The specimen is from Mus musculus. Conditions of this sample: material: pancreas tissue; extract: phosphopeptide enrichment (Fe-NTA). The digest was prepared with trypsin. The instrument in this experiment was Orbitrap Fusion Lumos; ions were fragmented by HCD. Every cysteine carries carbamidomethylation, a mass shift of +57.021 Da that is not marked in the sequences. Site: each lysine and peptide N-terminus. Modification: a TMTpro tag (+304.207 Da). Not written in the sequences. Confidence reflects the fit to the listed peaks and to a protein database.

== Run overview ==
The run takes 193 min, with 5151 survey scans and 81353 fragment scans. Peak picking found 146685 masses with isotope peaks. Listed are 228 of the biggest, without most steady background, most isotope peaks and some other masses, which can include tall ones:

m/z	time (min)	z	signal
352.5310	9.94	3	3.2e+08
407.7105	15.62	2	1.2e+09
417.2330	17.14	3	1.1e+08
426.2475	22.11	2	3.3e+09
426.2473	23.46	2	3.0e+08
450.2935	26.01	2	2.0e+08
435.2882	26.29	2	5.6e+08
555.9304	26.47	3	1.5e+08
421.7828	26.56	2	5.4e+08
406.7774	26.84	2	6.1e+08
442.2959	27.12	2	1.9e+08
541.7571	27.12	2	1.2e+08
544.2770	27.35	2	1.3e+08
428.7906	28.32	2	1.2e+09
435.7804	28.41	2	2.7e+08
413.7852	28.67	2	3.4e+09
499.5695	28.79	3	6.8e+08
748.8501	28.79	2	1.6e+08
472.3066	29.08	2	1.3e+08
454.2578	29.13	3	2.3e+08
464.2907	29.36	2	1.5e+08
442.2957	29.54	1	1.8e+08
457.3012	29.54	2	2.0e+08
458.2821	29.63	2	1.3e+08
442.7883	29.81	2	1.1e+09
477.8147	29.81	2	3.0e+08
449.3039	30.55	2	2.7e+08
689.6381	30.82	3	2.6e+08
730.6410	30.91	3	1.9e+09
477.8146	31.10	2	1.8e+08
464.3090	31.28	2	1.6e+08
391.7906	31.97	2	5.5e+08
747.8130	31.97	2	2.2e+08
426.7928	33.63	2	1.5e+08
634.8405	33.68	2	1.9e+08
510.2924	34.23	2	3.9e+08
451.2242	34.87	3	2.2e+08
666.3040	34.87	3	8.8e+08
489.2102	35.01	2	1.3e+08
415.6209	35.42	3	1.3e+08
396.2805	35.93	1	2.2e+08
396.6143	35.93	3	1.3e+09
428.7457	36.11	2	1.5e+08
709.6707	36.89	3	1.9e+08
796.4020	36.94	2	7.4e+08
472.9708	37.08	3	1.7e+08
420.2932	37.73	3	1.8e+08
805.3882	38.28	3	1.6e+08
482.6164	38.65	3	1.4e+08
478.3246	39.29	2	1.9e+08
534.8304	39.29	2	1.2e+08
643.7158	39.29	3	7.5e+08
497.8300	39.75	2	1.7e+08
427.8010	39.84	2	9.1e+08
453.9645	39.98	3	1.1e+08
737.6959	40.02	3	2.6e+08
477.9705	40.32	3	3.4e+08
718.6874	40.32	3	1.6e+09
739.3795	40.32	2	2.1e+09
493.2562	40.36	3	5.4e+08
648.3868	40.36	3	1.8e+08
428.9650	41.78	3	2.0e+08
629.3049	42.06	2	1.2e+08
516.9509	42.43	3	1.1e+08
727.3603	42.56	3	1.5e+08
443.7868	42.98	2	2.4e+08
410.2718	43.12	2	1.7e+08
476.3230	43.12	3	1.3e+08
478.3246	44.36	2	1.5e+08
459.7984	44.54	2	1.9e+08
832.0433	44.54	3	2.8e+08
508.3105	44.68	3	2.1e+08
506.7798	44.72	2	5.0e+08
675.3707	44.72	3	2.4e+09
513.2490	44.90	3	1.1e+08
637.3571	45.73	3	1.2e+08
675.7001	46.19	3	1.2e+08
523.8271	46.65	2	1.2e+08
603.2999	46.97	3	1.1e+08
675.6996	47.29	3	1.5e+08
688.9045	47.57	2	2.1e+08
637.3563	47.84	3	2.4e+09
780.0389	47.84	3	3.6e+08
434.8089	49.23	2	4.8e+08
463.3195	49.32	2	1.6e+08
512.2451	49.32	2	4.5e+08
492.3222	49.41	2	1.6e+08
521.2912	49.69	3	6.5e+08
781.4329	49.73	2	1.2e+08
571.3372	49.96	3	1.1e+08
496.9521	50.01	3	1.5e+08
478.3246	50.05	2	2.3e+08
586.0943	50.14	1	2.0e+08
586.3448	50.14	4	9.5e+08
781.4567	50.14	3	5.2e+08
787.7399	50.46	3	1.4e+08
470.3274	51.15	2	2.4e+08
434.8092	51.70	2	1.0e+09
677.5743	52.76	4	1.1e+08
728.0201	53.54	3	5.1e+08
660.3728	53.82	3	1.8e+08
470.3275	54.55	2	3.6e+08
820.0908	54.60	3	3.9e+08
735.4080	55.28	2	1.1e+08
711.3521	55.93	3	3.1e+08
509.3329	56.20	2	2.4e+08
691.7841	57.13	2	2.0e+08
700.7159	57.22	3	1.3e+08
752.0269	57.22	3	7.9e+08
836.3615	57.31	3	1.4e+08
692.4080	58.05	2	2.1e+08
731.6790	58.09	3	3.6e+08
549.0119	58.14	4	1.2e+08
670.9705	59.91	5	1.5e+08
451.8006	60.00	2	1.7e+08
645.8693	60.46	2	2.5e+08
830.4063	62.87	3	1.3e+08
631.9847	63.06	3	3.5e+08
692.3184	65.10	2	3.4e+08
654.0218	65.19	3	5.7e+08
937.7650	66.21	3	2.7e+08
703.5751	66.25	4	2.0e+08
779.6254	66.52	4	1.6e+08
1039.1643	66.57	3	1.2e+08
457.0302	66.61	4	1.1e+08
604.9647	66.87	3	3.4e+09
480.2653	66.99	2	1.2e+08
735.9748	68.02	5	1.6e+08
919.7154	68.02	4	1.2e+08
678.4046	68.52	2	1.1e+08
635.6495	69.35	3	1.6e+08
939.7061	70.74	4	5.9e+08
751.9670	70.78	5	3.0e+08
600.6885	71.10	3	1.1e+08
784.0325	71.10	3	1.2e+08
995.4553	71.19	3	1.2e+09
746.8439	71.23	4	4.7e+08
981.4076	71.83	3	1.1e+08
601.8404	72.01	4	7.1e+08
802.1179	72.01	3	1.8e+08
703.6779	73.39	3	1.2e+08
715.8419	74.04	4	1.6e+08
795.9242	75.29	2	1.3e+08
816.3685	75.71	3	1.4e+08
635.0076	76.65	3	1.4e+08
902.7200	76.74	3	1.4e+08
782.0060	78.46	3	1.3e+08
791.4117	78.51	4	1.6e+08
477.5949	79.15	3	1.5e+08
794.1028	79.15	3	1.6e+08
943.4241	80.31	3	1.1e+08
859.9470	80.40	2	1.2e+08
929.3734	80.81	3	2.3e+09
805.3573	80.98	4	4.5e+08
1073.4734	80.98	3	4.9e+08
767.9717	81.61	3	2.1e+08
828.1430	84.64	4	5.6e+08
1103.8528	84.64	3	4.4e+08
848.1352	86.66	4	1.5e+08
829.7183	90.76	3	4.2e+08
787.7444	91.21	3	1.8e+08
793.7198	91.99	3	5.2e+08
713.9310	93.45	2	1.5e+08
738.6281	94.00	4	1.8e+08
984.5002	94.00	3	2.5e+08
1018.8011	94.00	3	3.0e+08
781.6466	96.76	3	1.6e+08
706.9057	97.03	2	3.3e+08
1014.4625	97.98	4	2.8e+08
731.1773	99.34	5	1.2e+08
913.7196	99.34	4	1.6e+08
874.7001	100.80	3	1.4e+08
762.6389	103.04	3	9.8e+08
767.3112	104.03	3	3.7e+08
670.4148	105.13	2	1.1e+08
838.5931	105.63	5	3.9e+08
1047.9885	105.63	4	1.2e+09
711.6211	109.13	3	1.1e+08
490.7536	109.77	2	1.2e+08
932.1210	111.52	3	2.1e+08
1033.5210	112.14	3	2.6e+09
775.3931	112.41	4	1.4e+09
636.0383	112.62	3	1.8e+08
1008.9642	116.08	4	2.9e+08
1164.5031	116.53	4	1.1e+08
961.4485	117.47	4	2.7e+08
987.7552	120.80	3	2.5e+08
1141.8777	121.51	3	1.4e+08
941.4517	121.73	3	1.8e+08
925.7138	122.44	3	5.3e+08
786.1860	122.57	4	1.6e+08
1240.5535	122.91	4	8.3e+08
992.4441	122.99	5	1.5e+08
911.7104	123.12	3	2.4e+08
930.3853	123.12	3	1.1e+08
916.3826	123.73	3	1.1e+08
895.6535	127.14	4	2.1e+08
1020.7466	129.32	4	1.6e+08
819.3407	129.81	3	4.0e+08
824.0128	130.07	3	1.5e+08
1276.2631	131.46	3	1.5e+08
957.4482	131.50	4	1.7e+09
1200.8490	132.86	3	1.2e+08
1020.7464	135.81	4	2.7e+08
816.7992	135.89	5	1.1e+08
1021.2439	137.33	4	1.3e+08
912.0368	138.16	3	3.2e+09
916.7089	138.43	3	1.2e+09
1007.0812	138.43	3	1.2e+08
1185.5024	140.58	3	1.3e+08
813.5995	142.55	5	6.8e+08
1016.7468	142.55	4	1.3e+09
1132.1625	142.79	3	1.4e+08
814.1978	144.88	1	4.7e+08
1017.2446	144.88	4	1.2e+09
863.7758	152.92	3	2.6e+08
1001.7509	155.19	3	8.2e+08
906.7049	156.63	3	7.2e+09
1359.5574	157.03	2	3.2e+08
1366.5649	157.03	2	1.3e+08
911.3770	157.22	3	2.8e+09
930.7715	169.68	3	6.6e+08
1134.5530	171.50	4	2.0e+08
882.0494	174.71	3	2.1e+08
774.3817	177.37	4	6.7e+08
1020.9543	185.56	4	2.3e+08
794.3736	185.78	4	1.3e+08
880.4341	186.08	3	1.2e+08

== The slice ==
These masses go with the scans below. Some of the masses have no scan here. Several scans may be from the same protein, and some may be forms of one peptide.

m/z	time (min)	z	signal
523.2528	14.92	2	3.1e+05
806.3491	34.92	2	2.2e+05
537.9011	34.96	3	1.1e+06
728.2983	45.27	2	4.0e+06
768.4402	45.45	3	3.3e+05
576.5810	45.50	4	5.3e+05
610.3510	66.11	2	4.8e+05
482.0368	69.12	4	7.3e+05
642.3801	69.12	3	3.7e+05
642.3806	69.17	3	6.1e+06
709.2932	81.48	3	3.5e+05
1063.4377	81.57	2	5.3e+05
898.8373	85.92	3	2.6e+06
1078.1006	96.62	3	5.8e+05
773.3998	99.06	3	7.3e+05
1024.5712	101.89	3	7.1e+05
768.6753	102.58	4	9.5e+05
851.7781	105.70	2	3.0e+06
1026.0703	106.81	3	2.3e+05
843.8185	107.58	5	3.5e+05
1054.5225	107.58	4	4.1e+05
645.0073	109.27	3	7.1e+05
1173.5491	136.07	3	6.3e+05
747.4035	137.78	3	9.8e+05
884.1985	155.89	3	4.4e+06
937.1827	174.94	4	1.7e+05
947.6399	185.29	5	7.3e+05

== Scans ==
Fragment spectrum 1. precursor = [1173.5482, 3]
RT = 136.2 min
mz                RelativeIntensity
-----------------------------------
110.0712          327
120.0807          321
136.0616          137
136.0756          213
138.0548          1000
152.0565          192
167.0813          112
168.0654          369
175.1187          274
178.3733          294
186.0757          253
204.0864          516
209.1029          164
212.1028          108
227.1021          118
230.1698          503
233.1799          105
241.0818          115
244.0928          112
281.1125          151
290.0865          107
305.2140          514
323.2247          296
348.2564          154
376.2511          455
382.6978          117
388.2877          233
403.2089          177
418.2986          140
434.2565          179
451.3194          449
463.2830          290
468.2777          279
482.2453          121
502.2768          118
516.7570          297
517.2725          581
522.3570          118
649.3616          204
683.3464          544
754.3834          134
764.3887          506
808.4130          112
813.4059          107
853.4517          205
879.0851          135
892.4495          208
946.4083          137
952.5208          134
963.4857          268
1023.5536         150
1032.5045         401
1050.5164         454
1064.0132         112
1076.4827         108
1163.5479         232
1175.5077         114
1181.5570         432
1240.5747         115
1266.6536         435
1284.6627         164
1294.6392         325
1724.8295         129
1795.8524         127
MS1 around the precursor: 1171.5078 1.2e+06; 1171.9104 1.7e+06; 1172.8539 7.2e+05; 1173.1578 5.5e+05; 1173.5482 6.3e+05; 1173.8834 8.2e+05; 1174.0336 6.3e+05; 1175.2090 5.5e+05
Likeliest peptide: ASWDQASMLPPHAVEDDGWAVVAPS[Phospho]PSSAR (98%)
Marked peaks:
110.0712,imm(H)
175.1187,y1
209.1029,internal HA
244.0928,internal DQ
305.2140,tag ion
348.2564,a1
376.2511,b1
403.2089,internal PPHA
463.2830,b2
502.2768,internal PPHAV
517.2725,y5
649.3616,b3
683.3464,y7-H3PO4
754.3834,y8-H3PO4
764.3887,b4
813.4059,b12++
853.4517,y9-H3PO4
892.4495,b5
952.5208,y10-H3PO4
963.4857,b6
1023.5536,y11-H3PO4
1032.5045,b7-H2O
1050.5164,b7
1064.0132,y21-H3PO4++
1163.5479,b8-H2O
1181.5570,b8
1266.6536,y13-H3PO4
1294.6392,b9
1724.8295,y17-H3PO4
1795.8524,y18-H3PO4

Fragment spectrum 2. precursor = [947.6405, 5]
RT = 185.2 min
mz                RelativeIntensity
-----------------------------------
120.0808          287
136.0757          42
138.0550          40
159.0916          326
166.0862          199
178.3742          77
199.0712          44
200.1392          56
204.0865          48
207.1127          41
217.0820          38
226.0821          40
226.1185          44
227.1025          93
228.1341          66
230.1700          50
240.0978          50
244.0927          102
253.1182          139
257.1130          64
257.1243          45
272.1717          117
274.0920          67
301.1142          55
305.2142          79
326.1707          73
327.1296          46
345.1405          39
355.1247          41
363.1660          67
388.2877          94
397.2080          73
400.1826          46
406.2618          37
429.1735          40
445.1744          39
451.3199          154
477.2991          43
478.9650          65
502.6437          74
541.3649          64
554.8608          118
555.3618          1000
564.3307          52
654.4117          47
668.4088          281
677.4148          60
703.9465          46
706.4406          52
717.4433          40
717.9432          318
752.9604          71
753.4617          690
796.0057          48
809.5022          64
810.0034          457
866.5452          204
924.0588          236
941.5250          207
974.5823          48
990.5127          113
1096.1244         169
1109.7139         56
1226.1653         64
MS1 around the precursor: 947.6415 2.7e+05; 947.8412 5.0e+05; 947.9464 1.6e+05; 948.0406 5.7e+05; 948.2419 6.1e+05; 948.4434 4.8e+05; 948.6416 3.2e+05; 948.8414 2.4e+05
Likeliest peptide: TASIKPEVALLDTQDMENMS[Phospho]DDDGWEFVNLGDQQSF (85%)
Marked peaks:
120.0808,imm(F)
159.0916,imm(W)
166.0862,y1
199.0712,internal DT-H2O
200.1392,internal NL-CO
217.0820,internal DT
227.1025,internal PE
228.1341,internal NL
244.0927,internal QD
253.1182,y2
257.1243,internal QQ
301.1142,internal GDQ
305.2142,tag ion
326.1707,internal PEV
327.1296,internal DTQ-H2O
345.1405,internal DTQ
363.1660,y3-H2O
397.2080,internal PEVA
400.1826,internal NLGD
406.2618,b1
429.1735,internal GDQQ
477.2991,b2
555.3618,b5++
564.3307,b3
668.4088,b7++
677.4148,b4
717.9432,b8++
753.4617,b9++
810.0034,b10++
866.5452,b11++
924.0588,b12++
974.5823,b13++
1096.1244,b15++
1109.7139,b5
1226.1653,b17++

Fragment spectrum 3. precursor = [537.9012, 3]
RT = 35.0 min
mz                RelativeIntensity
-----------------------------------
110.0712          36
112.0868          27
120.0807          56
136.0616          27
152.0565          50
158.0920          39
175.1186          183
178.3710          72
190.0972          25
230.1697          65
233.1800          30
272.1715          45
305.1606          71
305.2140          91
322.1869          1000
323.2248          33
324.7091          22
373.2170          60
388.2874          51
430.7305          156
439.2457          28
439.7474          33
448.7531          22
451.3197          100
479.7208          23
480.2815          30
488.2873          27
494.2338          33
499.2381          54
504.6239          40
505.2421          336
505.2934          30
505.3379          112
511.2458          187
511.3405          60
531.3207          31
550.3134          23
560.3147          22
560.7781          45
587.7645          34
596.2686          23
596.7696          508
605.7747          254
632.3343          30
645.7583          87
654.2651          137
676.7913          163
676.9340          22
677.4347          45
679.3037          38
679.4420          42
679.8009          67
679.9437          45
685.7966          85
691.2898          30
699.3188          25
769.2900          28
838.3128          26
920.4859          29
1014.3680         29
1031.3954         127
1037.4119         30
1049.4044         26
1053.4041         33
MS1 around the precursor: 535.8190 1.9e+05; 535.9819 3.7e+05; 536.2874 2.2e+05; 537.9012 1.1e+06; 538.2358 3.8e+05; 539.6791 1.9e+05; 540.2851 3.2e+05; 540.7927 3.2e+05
Likeliest peptide: RSQS[Phospho]DCGDFR (95%)
Marked peaks:
112.0868,imm(R-NH3)
120.0807,imm(F)
158.0920,y1-NH3
175.1186,y1
305.1606,y2-NH3
305.2140,tag ion
322.1869,y2
373.2170,b4-H3PO4++
430.7305,b5-H3PO4++
479.7208,b5++
494.2338,y4
505.2421,precursor-H3PO4+++
531.3207,b2-NH3
596.7696,b8-H3PO4++
645.7583,b8++
654.2651,y5
769.2900,y6
838.3128,y7-H3PO4
1053.4041,y9-H3PO4

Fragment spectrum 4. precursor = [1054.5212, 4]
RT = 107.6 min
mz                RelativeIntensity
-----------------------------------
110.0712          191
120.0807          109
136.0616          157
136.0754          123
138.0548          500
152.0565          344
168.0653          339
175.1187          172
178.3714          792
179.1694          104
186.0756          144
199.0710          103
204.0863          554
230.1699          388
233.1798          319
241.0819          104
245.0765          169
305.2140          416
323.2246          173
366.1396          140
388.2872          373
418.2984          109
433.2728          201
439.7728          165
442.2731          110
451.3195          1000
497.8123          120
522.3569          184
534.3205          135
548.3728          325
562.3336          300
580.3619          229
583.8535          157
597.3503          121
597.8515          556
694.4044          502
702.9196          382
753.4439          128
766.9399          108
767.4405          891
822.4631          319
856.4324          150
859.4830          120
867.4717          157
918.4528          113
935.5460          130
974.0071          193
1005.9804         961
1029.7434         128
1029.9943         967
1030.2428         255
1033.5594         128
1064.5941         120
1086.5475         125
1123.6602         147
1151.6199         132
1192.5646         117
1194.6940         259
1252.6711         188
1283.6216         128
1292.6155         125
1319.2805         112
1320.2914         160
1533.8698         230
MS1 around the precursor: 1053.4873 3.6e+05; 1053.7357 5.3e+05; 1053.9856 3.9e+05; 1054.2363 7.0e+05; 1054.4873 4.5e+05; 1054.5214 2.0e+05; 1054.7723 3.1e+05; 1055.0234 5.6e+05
Likeliest peptide: QKEEAPLEPSCS[Phospho]PGADHAAGEITSEIQNEK (95%)
Marked peaks:
110.0712,imm(H)
305.2140,tag ion
433.2728,b1
451.3195,y1
497.8123,b3++
562.3336,b4++
580.3619,y2
597.8515,b5++
694.4044,y3
702.9196,b7++
767.4405,b8++
822.4631,y4
859.4830,b10++
935.5460,y5
974.0071,b12-H3PO4++
1064.5941,y6
1123.6602,b4
1151.6199,y7
1194.6940,b5
1252.6711,y8
1292.6155,y22-H3PO4++
1533.8698,b8

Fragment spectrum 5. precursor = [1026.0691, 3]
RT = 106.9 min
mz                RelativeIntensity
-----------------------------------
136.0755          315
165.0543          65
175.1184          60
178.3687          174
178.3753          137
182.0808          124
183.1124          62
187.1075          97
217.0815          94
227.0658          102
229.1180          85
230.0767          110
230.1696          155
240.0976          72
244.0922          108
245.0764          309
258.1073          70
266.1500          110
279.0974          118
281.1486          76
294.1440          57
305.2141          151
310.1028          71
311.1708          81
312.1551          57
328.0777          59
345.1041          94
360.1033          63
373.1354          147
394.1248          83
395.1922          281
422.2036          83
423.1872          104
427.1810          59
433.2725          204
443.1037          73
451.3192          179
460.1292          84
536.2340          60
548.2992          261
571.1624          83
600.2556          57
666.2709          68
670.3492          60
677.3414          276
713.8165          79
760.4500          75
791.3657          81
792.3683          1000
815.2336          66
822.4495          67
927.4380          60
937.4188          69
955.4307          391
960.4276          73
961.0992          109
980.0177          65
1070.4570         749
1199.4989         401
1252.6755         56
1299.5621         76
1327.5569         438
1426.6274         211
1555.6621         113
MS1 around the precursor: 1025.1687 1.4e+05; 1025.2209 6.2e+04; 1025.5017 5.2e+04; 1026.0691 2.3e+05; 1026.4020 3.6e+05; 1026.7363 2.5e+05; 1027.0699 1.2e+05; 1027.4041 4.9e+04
Likeliest peptide: QDEDYDEQVEES[Phospho]LQDEDDNDVY (99%)
Marked peaks:
136.0755,imm(Y)
182.0808,y1
217.0815,internal DE-CO
227.0658,internal DE-H2O
229.1180,internal VE
230.0767,internal DN
240.0976,internal EQ-H2O
244.0922,internal QD
245.0764,internal DE
258.1073,internal EQ
279.0974,internal DY
281.1486,y2
305.2141,tag ion
345.1041,internal DDN
360.1033,internal DED
373.1354,internal DEQ
394.1248,internal DYD
433.2725,b1
460.1292,internal DDND
548.2992,b2
677.3414,b3
792.3683,b4
927.4380,a5
937.4188,b5-H2O
955.4307,b5
1070.4570,b6
1199.4989,b7
1299.5621,a8
1327.5569,b8
1426.6274,b9
1555.6621,b10

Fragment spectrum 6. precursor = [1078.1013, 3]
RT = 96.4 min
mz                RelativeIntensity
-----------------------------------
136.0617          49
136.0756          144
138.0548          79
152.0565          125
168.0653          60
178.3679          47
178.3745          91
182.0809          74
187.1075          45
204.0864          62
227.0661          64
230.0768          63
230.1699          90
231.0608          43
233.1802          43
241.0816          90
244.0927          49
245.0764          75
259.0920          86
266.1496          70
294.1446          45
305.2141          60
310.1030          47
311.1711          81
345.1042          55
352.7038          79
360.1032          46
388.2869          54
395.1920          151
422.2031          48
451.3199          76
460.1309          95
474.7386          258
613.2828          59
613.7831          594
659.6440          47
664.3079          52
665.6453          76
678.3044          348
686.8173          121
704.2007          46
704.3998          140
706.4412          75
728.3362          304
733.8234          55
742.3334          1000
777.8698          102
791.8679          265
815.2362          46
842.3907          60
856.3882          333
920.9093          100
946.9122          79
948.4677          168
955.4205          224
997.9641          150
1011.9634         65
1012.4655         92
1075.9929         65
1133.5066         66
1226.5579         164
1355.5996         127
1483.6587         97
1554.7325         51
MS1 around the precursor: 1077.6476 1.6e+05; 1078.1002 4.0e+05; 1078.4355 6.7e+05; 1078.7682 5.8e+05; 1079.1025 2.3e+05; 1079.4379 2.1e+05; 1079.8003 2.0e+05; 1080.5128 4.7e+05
Relative to scan 5, this peptide measures about 156.10 Da heavier. The peaks in common include that scan's y1. Shifted by that mass: that scan's b2 to 704.3998 (b3 here), b4 to 948.4677 (b5 here), b6 to 1226.5579 (b7 here), b7 to 1355.5996 (b8 here), b8 to 1483.6587 (b9 here).
Likeliest peptide: RQDEDYDEQVEES[Phospho]LQDEDDNDVY (99%)
Marked peaks:
136.0756,imm(Y)
182.0809,y1
227.0661,internal DE-H2O
230.0768,internal DN
231.0608,internal DD
241.0816,internal EE-H2O
244.0927,internal QD
245.0764,internal DE
259.0920,internal EE
305.2141,tag ion
345.1042,internal DDN
352.7038,b3++
360.1032,internal DED
460.1309,internal DDND
474.7386,b5++
613.7831,b7++
678.3044,b8++
704.3998,b3
733.8234,b9-NH3++
742.3334,b9++
791.8679,b10++
856.3882,b11++
920.9093,b12++
948.4677,b5
955.4205,b13-H3PO4++
1011.9634,b14-H3PO4++
1012.4655,b14-H3PO4++ iso1
1075.9929,b15-H3PO4++
1133.5066,b16-H3PO4++
1226.5579,b7
1355.5996,b8
1483.6587,b9

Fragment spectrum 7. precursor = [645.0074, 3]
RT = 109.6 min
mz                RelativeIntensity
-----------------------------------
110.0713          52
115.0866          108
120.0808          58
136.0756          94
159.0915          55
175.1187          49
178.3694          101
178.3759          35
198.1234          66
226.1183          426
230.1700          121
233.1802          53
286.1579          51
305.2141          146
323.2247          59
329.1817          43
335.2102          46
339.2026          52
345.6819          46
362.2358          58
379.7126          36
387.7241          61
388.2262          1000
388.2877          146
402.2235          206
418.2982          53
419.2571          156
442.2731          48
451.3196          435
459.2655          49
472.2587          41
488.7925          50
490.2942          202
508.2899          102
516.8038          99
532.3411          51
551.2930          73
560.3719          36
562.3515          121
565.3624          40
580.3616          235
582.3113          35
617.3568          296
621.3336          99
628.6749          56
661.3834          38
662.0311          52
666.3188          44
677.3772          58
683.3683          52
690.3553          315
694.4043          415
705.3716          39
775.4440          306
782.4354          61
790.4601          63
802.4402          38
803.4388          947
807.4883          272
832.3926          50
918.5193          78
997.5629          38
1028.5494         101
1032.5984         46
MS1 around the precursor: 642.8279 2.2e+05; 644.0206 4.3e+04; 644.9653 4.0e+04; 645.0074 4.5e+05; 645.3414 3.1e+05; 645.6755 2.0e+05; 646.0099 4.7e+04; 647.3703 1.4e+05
Likeliest peptide: NAMS[Phospho]LPQLNEK (99%)
Marked peaks:
198.1234,internal PQ-CO
226.1183,internal PQ
305.2141,tag ion
339.2026,internal LPQ
419.2571,b1
451.3196,y1
490.2942,b2
508.2899,y6-NH3++
516.8038,y6++
562.3515,y2-H2O
580.3616,y2
621.3336,b3
677.3772,y3-NH3
690.3553,b4-H3PO4
694.4043,y3
790.4601,y4-NH3
803.4388,b5-H3PO4
807.4883,y4
918.5193,y5-NH3
1028.5494,b7-H3PO4
1032.5984,y6

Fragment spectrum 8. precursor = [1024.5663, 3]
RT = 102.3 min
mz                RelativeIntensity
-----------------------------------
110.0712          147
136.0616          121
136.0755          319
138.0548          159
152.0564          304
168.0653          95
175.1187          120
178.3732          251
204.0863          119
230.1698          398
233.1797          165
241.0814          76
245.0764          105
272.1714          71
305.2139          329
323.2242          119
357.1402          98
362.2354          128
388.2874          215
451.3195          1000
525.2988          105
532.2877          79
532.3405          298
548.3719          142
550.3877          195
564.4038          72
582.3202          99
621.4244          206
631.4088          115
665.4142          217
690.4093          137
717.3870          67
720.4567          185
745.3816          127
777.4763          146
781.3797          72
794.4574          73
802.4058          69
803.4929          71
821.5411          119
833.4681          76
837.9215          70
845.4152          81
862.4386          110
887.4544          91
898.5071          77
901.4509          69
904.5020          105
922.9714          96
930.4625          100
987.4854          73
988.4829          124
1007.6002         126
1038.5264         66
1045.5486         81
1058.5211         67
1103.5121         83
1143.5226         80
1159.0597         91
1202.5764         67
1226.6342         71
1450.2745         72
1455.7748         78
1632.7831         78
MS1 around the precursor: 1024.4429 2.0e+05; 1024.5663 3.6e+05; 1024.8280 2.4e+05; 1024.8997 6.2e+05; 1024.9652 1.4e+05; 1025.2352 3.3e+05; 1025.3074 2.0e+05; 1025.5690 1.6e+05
Likeliest peptide: GYGYGQGAGTLSTDKGESLGIK (99%)
Marked peaks:
136.0755,imm(Y)
305.2139,tag ion
362.2354,b1
451.3195,y1
525.2988,b2
564.4038,y2
582.3202,b3
621.4244,y3
717.3870,a4
720.4567,y8++
745.3816,b4
802.4058,b5
821.5411,y5
930.4625,b6
987.4854,b7
1007.6002,y7
1058.5211,b8
1632.7831,b14

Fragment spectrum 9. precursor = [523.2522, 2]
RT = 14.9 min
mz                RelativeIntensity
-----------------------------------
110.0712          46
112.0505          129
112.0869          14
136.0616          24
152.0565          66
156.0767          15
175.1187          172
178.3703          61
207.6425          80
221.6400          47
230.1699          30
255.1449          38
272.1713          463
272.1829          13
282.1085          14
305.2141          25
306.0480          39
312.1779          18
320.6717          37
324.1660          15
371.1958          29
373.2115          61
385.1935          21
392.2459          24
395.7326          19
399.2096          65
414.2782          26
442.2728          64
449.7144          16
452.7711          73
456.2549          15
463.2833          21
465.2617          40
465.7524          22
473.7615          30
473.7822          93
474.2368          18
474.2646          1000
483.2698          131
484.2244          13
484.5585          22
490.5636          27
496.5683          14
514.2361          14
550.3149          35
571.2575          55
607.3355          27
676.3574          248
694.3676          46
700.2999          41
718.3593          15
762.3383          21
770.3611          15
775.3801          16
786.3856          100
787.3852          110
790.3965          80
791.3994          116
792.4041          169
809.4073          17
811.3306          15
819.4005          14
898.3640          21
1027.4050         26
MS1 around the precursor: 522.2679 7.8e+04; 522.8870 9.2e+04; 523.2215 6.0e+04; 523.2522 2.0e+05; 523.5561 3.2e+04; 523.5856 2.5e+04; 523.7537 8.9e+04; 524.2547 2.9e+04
Likeliest peptide: SASGS[Phospho]PR (99%)
Marked peaks:
112.0869,imm(R-NH3)
175.1187,y1
255.1449,y2-NH3
272.1713,y2
305.2141,tag ion
392.2459,b1
463.2833,b2
474.2646,precursor-H3PO4++
550.3149,b3
607.3355,b4
676.3574,b5-H3PO4

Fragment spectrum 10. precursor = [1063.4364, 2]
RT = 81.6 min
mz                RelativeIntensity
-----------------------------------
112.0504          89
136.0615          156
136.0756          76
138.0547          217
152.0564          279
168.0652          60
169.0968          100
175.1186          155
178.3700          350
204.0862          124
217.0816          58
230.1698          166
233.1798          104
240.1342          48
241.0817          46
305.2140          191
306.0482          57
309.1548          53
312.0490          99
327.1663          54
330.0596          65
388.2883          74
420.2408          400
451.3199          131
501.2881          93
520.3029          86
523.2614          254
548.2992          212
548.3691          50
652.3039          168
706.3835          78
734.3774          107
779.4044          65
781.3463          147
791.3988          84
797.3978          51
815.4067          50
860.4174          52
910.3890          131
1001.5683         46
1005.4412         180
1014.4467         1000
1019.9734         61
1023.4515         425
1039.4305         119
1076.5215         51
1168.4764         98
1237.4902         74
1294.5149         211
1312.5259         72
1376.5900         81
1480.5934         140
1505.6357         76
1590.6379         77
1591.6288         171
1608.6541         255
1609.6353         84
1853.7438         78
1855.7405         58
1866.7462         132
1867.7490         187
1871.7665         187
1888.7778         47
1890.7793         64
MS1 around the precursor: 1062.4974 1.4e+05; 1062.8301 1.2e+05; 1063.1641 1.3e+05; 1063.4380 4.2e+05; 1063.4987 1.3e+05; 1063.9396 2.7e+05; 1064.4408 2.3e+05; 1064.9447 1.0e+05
Likeliest peptide: DQWGS[Phospho]EEEEEAGGYR (99%)
Marked peaks:
136.0756,imm(Y)
175.1186,y1
305.2140,tag ion
420.2408,b1
520.3029,a2
523.2614,y5
548.2992,b2
652.3039,y6
706.3835,a3
734.3774,b3
781.3463,y7
791.3988,b4
860.4174,b5-H3PO4
910.3890,y8
1014.4467,precursor-H3PO4++
1039.4305,y9
1168.4764,y10
1237.4902,y11-H3PO4
1294.5149,y12-H3PO4
1376.5900,b9-H3PO4
1480.5934,y13-H3PO4
1505.6357,b10-H3PO4
1608.6541,y14-H3PO4

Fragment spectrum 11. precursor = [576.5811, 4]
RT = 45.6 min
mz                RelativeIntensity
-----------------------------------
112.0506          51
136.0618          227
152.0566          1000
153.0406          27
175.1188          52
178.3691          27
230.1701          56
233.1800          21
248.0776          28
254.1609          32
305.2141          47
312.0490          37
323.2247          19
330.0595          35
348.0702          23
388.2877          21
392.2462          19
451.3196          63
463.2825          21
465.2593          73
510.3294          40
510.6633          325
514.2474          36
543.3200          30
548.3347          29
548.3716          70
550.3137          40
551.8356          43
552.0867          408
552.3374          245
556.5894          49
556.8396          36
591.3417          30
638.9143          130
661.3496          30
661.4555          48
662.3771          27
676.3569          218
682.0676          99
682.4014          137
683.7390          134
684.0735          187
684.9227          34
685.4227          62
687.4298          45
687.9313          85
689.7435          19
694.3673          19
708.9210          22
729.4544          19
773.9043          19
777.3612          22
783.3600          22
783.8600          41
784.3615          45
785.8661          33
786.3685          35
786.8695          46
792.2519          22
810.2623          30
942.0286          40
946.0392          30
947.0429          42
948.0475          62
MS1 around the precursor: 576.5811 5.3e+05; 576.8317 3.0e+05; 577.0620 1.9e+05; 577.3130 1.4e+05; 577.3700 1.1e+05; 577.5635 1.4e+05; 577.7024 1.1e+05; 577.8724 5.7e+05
Against scan 9, the neutral mass is about 1257.81 Da heavier. The peaks in common include that scan's b1, b2 and b3.
Likeliest peptide: SASGS[Phospho]PRPAGAKPK (98%)
Marked peaks:
305.2141,tag ion
392.2462,b1
451.3196,y1
463.2825,b2
465.2593,b7-H3PO4++
510.6633,y9+++
514.2474,b7++
548.3716,y2
550.3137,b3
552.0867,precursor-H3PO4++++
552.3374,precursor-H3PO4++++ iso1
638.9143,y7++
676.3569,b5-H3PO4
729.4544,internal PAGAK

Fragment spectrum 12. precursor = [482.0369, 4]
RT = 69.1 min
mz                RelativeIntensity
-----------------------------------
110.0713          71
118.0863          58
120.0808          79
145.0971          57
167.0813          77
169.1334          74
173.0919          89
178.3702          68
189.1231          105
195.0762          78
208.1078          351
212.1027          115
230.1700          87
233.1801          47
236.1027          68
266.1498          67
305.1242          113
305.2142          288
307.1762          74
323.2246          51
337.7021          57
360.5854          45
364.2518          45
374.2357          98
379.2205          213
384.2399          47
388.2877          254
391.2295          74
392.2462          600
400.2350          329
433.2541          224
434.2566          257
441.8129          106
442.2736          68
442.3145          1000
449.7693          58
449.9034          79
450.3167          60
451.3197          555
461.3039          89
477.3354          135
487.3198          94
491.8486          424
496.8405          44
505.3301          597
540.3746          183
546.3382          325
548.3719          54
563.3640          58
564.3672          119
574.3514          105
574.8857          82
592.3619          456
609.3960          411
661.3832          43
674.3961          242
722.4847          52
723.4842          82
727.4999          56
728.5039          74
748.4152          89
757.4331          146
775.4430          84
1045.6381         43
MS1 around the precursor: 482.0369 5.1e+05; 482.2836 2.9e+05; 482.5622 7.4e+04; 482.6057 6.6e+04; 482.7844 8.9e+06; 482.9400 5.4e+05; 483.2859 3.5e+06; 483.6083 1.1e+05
Likeliest peptide: SLSSS[Phospho]PVKK (95%)
Marked peaks:
305.2142,tag ion
360.5854,y4+++
364.2518,a1
392.2462,b1
442.3145,y2++
451.3197,y1
477.3354,a2
487.3198,b2-H2O
491.8486,y3++
505.3301,b2
540.3746,y4++
564.3672,a3
574.3514,b3-H2O
574.8857,y5-H3PO4++
592.3619,b3
661.3832,b4-H2O
748.4152,b5-H3PO4

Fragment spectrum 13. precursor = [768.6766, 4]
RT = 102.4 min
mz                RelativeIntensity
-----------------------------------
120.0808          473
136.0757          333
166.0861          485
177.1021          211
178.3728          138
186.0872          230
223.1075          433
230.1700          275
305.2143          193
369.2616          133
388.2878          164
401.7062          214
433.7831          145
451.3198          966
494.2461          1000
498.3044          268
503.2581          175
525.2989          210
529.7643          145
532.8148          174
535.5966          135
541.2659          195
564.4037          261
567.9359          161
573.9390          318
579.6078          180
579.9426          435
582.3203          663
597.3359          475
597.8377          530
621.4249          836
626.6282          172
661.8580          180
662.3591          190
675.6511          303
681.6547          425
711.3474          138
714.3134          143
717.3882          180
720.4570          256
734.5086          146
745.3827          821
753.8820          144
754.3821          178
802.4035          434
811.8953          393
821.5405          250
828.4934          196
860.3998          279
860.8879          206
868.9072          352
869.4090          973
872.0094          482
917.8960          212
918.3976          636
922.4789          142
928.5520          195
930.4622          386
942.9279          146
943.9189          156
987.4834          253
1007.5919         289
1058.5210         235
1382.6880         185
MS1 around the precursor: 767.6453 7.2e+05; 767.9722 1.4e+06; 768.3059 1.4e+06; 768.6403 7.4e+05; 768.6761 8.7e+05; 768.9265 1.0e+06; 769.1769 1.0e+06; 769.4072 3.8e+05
The same neutral mass as scan 8, in a different charge state and at about the same time. Shared peaks include scan 8's b6, b7, b8, y1, y2, y3, y5 and y8++.
Likeliest peptide: GYGYGQGAGTLSTDKGESLGIK (99%)
Marked peaks:
136.0757,imm(Y)
186.0872,internal GAG
305.2143,tag ion
451.3198,y1
525.2989,b2
564.4037,y2
582.3203,b3
621.4249,y3
717.3882,a4
720.4570,y8++
734.5086,y4
745.3827,b4
802.4035,b5
821.5405,y5
828.4934,y10++
872.0094,y11++
928.5520,y12++
930.4622,b6
987.4834,b7
1058.5210,b8

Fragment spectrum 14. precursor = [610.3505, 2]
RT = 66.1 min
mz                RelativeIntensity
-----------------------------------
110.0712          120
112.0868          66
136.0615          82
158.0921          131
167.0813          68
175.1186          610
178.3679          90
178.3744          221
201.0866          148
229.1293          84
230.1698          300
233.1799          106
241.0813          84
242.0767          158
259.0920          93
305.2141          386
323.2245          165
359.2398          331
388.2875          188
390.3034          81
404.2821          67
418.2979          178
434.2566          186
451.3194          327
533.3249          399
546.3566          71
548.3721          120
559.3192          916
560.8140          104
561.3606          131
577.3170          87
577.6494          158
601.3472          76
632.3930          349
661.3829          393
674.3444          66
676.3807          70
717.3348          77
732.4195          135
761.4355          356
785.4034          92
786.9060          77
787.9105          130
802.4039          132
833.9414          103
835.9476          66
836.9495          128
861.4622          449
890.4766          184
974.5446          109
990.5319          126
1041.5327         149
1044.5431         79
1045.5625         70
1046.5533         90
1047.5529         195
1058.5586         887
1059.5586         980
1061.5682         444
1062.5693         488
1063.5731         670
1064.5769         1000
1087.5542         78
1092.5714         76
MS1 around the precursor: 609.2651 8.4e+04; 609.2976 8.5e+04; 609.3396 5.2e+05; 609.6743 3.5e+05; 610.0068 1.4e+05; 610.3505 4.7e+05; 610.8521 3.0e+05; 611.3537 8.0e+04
Likeliest peptide: LQDAEIAR (99%)
Marked peaks:
112.0868,imm(R-NH3)
158.0921,y1-NH3
175.1186,y1
229.1293,y2-NH3
305.2141,tag ion
359.2398,y3
390.3034,a1
418.2979,b1
546.3566,b2
559.3192,y5
601.3472,precursor-H2O++
661.3829,b3
674.3444,y6
732.4195,b4
802.4039,y7
861.4622,b5
974.5446,b6

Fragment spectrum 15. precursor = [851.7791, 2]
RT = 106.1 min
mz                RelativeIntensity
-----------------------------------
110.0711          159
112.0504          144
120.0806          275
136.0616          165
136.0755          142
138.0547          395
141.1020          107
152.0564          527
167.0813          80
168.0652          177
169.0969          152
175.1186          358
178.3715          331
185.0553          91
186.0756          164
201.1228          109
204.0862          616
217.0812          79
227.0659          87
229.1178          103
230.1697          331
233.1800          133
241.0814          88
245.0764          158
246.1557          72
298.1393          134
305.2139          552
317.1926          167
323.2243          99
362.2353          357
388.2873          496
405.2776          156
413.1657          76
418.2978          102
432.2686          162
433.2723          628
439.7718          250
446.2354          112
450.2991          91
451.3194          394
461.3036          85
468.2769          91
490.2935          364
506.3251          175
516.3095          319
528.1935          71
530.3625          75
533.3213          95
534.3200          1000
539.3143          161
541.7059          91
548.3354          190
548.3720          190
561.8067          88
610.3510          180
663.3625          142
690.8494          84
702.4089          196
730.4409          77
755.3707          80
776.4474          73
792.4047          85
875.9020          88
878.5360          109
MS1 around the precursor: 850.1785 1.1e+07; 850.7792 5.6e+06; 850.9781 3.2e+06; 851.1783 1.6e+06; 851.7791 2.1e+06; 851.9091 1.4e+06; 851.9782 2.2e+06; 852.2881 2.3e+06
Likeliest peptide: no reliable match

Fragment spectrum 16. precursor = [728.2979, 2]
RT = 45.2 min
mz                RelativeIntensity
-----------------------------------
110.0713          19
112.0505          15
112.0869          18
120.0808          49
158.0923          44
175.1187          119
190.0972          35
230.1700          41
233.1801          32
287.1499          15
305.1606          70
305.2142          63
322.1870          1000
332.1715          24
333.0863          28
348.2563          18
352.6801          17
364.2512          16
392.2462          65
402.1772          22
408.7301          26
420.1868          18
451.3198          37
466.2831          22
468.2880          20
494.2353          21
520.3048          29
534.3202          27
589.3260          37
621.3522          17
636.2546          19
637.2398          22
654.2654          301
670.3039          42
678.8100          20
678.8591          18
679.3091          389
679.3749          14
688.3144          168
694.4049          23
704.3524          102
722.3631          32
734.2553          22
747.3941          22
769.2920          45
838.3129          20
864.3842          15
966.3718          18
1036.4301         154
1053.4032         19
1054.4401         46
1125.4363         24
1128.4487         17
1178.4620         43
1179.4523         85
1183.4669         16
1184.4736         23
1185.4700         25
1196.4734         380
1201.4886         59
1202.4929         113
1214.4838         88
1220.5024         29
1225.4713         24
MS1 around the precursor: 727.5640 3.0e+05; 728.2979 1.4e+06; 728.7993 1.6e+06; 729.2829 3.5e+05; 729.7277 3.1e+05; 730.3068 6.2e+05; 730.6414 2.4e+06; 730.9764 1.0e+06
Relative to scan 3, this peptide measures about 156.10 Da lighter. The peaks in common include scan 3's y1, y2, y4, y5 and y6.
Likeliest peptide: SQS[Phospho]DCGDFR (99%)
Marked peaks:
112.0869,imm(R-NH3)
120.0808,imm(F)
158.0923,y1-NH3
175.1187,y1
305.1606,y2-NH3
305.2142,tag ion
322.1870,y2
333.0863,internal DCG
364.2512,a1
392.2462,b1
420.1868,y3-NH3
494.2353,y4
520.3048,b2
589.3260,b3-H3PO4
636.2546,y5-H2O
637.2398,y5-NH3
654.2654,y5
679.3091,precursor-H3PO4++
704.3524,b4-H3PO4
769.2920,y6
838.3129,y7-H3PO4
864.3842,b5-H3PO4
966.3718,y8-H3PO4
1036.4301,b7-H3PO4

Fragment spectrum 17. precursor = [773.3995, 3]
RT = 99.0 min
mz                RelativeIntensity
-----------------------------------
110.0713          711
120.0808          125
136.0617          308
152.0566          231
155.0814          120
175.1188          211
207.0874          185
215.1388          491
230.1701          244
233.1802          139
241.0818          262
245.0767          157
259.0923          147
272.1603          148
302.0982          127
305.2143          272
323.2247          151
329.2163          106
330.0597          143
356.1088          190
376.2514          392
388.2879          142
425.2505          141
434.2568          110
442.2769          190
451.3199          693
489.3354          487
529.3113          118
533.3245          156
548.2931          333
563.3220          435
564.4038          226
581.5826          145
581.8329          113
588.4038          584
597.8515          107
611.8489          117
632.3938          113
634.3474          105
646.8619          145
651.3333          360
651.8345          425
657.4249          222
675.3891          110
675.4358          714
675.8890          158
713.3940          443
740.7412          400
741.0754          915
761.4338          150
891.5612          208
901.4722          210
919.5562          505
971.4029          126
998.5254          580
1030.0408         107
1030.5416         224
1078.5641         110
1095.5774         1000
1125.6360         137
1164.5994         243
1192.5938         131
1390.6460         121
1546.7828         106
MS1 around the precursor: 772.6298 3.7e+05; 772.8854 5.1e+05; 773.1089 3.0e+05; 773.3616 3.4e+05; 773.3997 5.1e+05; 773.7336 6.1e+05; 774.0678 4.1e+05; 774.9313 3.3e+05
Likeliest peptide: AIVSPFHS[Phospho]PPSTPSSPGIR (99%)
Marked peaks:
110.0713,imm(H)
120.0808,imm(F)
155.0814,internal PG
175.1188,y1
305.2143,tag ion
376.2514,b1
425.2505,y4-NH3
442.2769,y4
489.3354,b2
529.3113,y5
548.2931,y11++
563.3220,b8-H3PO4++
588.4038,b3
611.8489,b9-H3PO4++
651.3333,y13-H3PO4++
651.8345,b9-H2O++
657.4249,b4-H2O
675.4358,b4
713.3940,y7
740.7412,precursor-H3PO4+++
741.0754,precursor-H3PO4+++ iso1
891.5612,a6
901.4722,y9
919.5562,b6
998.5254,y10
1095.5774,y11
1125.6360,b8-H3PO4
1164.5994,y12-H3PO4

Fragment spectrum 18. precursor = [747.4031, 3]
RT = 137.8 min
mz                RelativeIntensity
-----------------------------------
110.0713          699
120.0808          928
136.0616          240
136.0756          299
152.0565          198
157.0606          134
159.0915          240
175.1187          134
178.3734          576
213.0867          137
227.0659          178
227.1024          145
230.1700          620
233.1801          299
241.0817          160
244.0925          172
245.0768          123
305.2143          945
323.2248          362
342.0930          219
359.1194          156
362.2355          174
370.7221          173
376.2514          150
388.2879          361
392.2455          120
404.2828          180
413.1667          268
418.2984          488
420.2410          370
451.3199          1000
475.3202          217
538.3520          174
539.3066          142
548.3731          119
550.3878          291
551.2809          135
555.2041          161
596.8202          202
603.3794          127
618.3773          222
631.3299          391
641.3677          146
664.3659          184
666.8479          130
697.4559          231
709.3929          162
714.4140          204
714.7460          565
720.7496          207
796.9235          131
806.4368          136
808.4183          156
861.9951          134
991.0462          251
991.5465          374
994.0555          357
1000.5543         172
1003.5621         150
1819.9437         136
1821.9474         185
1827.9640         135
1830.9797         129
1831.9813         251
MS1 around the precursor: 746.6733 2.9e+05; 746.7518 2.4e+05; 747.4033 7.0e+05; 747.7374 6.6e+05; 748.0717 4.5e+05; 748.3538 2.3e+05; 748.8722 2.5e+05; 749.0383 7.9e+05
Likeliest peptide: DMLGSLRDS[Phospho]ALFVK (99%)
Marked peaks:
120.0808,imm(F)
305.2143,tag ion
392.2455,a1
420.2410,b1
451.3199,y1
539.3066,b7++
550.3878,y2
551.2809,b2
596.8202,b8++
631.3299,b9-H3PO4++
664.3659,b3
666.8479,b10-H3PO4++
697.4559,y3
714.7460,precursor-H3PO4+++
796.9235,b12-H3PO4++
808.4183,b5
861.9951,y13-H3PO4++

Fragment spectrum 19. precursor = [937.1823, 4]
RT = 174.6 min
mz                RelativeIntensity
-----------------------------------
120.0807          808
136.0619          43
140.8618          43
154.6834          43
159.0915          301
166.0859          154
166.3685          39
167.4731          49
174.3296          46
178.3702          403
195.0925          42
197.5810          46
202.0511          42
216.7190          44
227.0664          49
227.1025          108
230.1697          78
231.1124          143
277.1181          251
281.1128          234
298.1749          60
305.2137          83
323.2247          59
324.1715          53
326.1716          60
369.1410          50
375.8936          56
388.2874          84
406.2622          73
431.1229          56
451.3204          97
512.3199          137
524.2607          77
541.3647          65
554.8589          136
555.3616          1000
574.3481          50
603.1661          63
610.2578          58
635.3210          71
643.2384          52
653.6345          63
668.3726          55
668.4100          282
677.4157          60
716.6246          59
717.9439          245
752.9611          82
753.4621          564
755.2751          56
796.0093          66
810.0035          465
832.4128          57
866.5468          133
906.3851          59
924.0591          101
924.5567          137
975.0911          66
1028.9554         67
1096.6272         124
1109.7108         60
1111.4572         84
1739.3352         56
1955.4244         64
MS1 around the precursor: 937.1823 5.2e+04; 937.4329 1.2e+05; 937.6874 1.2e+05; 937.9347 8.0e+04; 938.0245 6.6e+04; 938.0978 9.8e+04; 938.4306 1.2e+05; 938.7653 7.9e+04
Compared with scan 2, the neutral mass is about 988.47 Da lighter. The peaks in common include scan 2's b5++, b7++, b8++, b9++, b10++, b11++, b12++ and y1.
Likeliest peptide: TASIKPEVALLDTQDMENMS[Phospho]DDDGWEF (55%) / TASIKPEVALLDT[Phospho]QDMENMSDDDGWEF (35%)
Marked peaks (top candidate):
120.0807,imm(F)
159.0915,imm(W)
166.0859,y1
227.1025,internal PE
277.1181,y2-H2O
305.2137,tag ion
326.1716,internal PEV
406.2622,b1
555.3616,b5++
668.4100,b7++
677.4157,b4
717.9439,b8++
753.4621,b9++
810.0035,b10++
866.5468,b11++
924.0591,b12++
924.5567,b12++ iso1
1109.7108,b5

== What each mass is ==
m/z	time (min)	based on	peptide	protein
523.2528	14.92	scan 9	SASGS[Phospho]PR	Sap130
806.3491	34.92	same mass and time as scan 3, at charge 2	RSQS[Phospho]DCGDFR	Rcsd1
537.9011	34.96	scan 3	RSQS[Phospho]DCGDFR	Rcsd1
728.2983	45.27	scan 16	SQS[Phospho]DCGDFR	Rcsd1
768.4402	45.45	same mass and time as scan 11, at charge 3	SASGS[Phospho]PRPAGAKPK	Sap130
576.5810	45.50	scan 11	SASGS[Phospho]PRPAGAKPK	Sap130
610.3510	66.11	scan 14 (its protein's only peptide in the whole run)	LQDAEIAR	S100a6 (rests on one peptide)
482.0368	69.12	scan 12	SLSSS[Phospho]PVKK	Cdc42ep4
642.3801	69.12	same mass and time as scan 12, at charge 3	SLSSS[Phospho]PVKK	Cdc42ep4
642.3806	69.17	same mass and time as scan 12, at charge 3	SLSSS[Phospho]PVKK	Cdc42ep4
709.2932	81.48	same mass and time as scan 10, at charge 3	DQWGS[Phospho]EEEEEAGGYR	Cdc42ep4
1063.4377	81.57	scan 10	DQWGS[Phospho]EEEEEAGGYR	Cdc42ep4
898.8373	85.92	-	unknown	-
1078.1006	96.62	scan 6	RQDEDYDEQVEES[Phospho]LQDEDDNDVY	Ipo5
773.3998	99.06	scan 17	AIVSPFHS[Phospho]PPSTPSSPGIR	Rcsd1
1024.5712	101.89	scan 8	GYGYGQGAGTLSTDKGESLGIK	Csrp1
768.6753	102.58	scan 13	GYGYGQGAGTLSTDKGESLGIK	Csrp1
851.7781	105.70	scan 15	unknown	-
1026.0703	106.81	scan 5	QDEDYDEQVEES[Phospho]LQDEDDNDVY	Ipo5
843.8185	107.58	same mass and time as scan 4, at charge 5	QKEEAPLEPSCS[Phospho]PGADHAAGEITSEIQNEK	Rcsd1
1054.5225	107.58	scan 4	QKEEAPLEPSCS[Phospho]PGADHAAGEITSEIQNEK	Rcsd1
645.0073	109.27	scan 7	NAMS[Phospho]LPQLNEK	Cdc42ep4
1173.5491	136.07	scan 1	ASWDQASMLPPHAVEDDGWAVVAPS[Phospho]PSSAR	Cdc42ep4
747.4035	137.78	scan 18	DMLGSLRDS[Phospho]ALFVK	Cdc42ep4
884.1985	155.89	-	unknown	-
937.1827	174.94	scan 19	TASIKPEVALLDTQDMENMS[Phospho]DDDGWEF (site uncertain)	Ipo5
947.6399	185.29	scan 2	TASIKPEVALLDTQDMENMS[Phospho]DDDGWEFVNLGDQQSF	Ipo5

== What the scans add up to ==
- Scans 1, 7, 10, 12 and 18: 5 peptides of Cdc42 effector protein 4 (Cdc42ep4, Q9JM96). These scans cover residues 99-123, 136-144, 219-233 and 261-290 of its 349 residues.
- Scans 2, 5, 6 and 19: 4 peptides of Importin-5 (Ipo5, Q8BKC5). These scans cover residues 633-668 and 815-837 of its 1097 residues.
- Scans 3, 4, 16 and 17: 4 peptides of CapZ-interacting protein (Rcsd1, Q3UZA1). These scans cover residues 113-131, 176-185 and 369-398 of its 412 residues.
- Scans 9 and 11: 2 peptides of Histone deacetylase complex subunit SAP130 (Sap130, Q8BIH0). These scans cover residues 679-692 of its 1057 residues.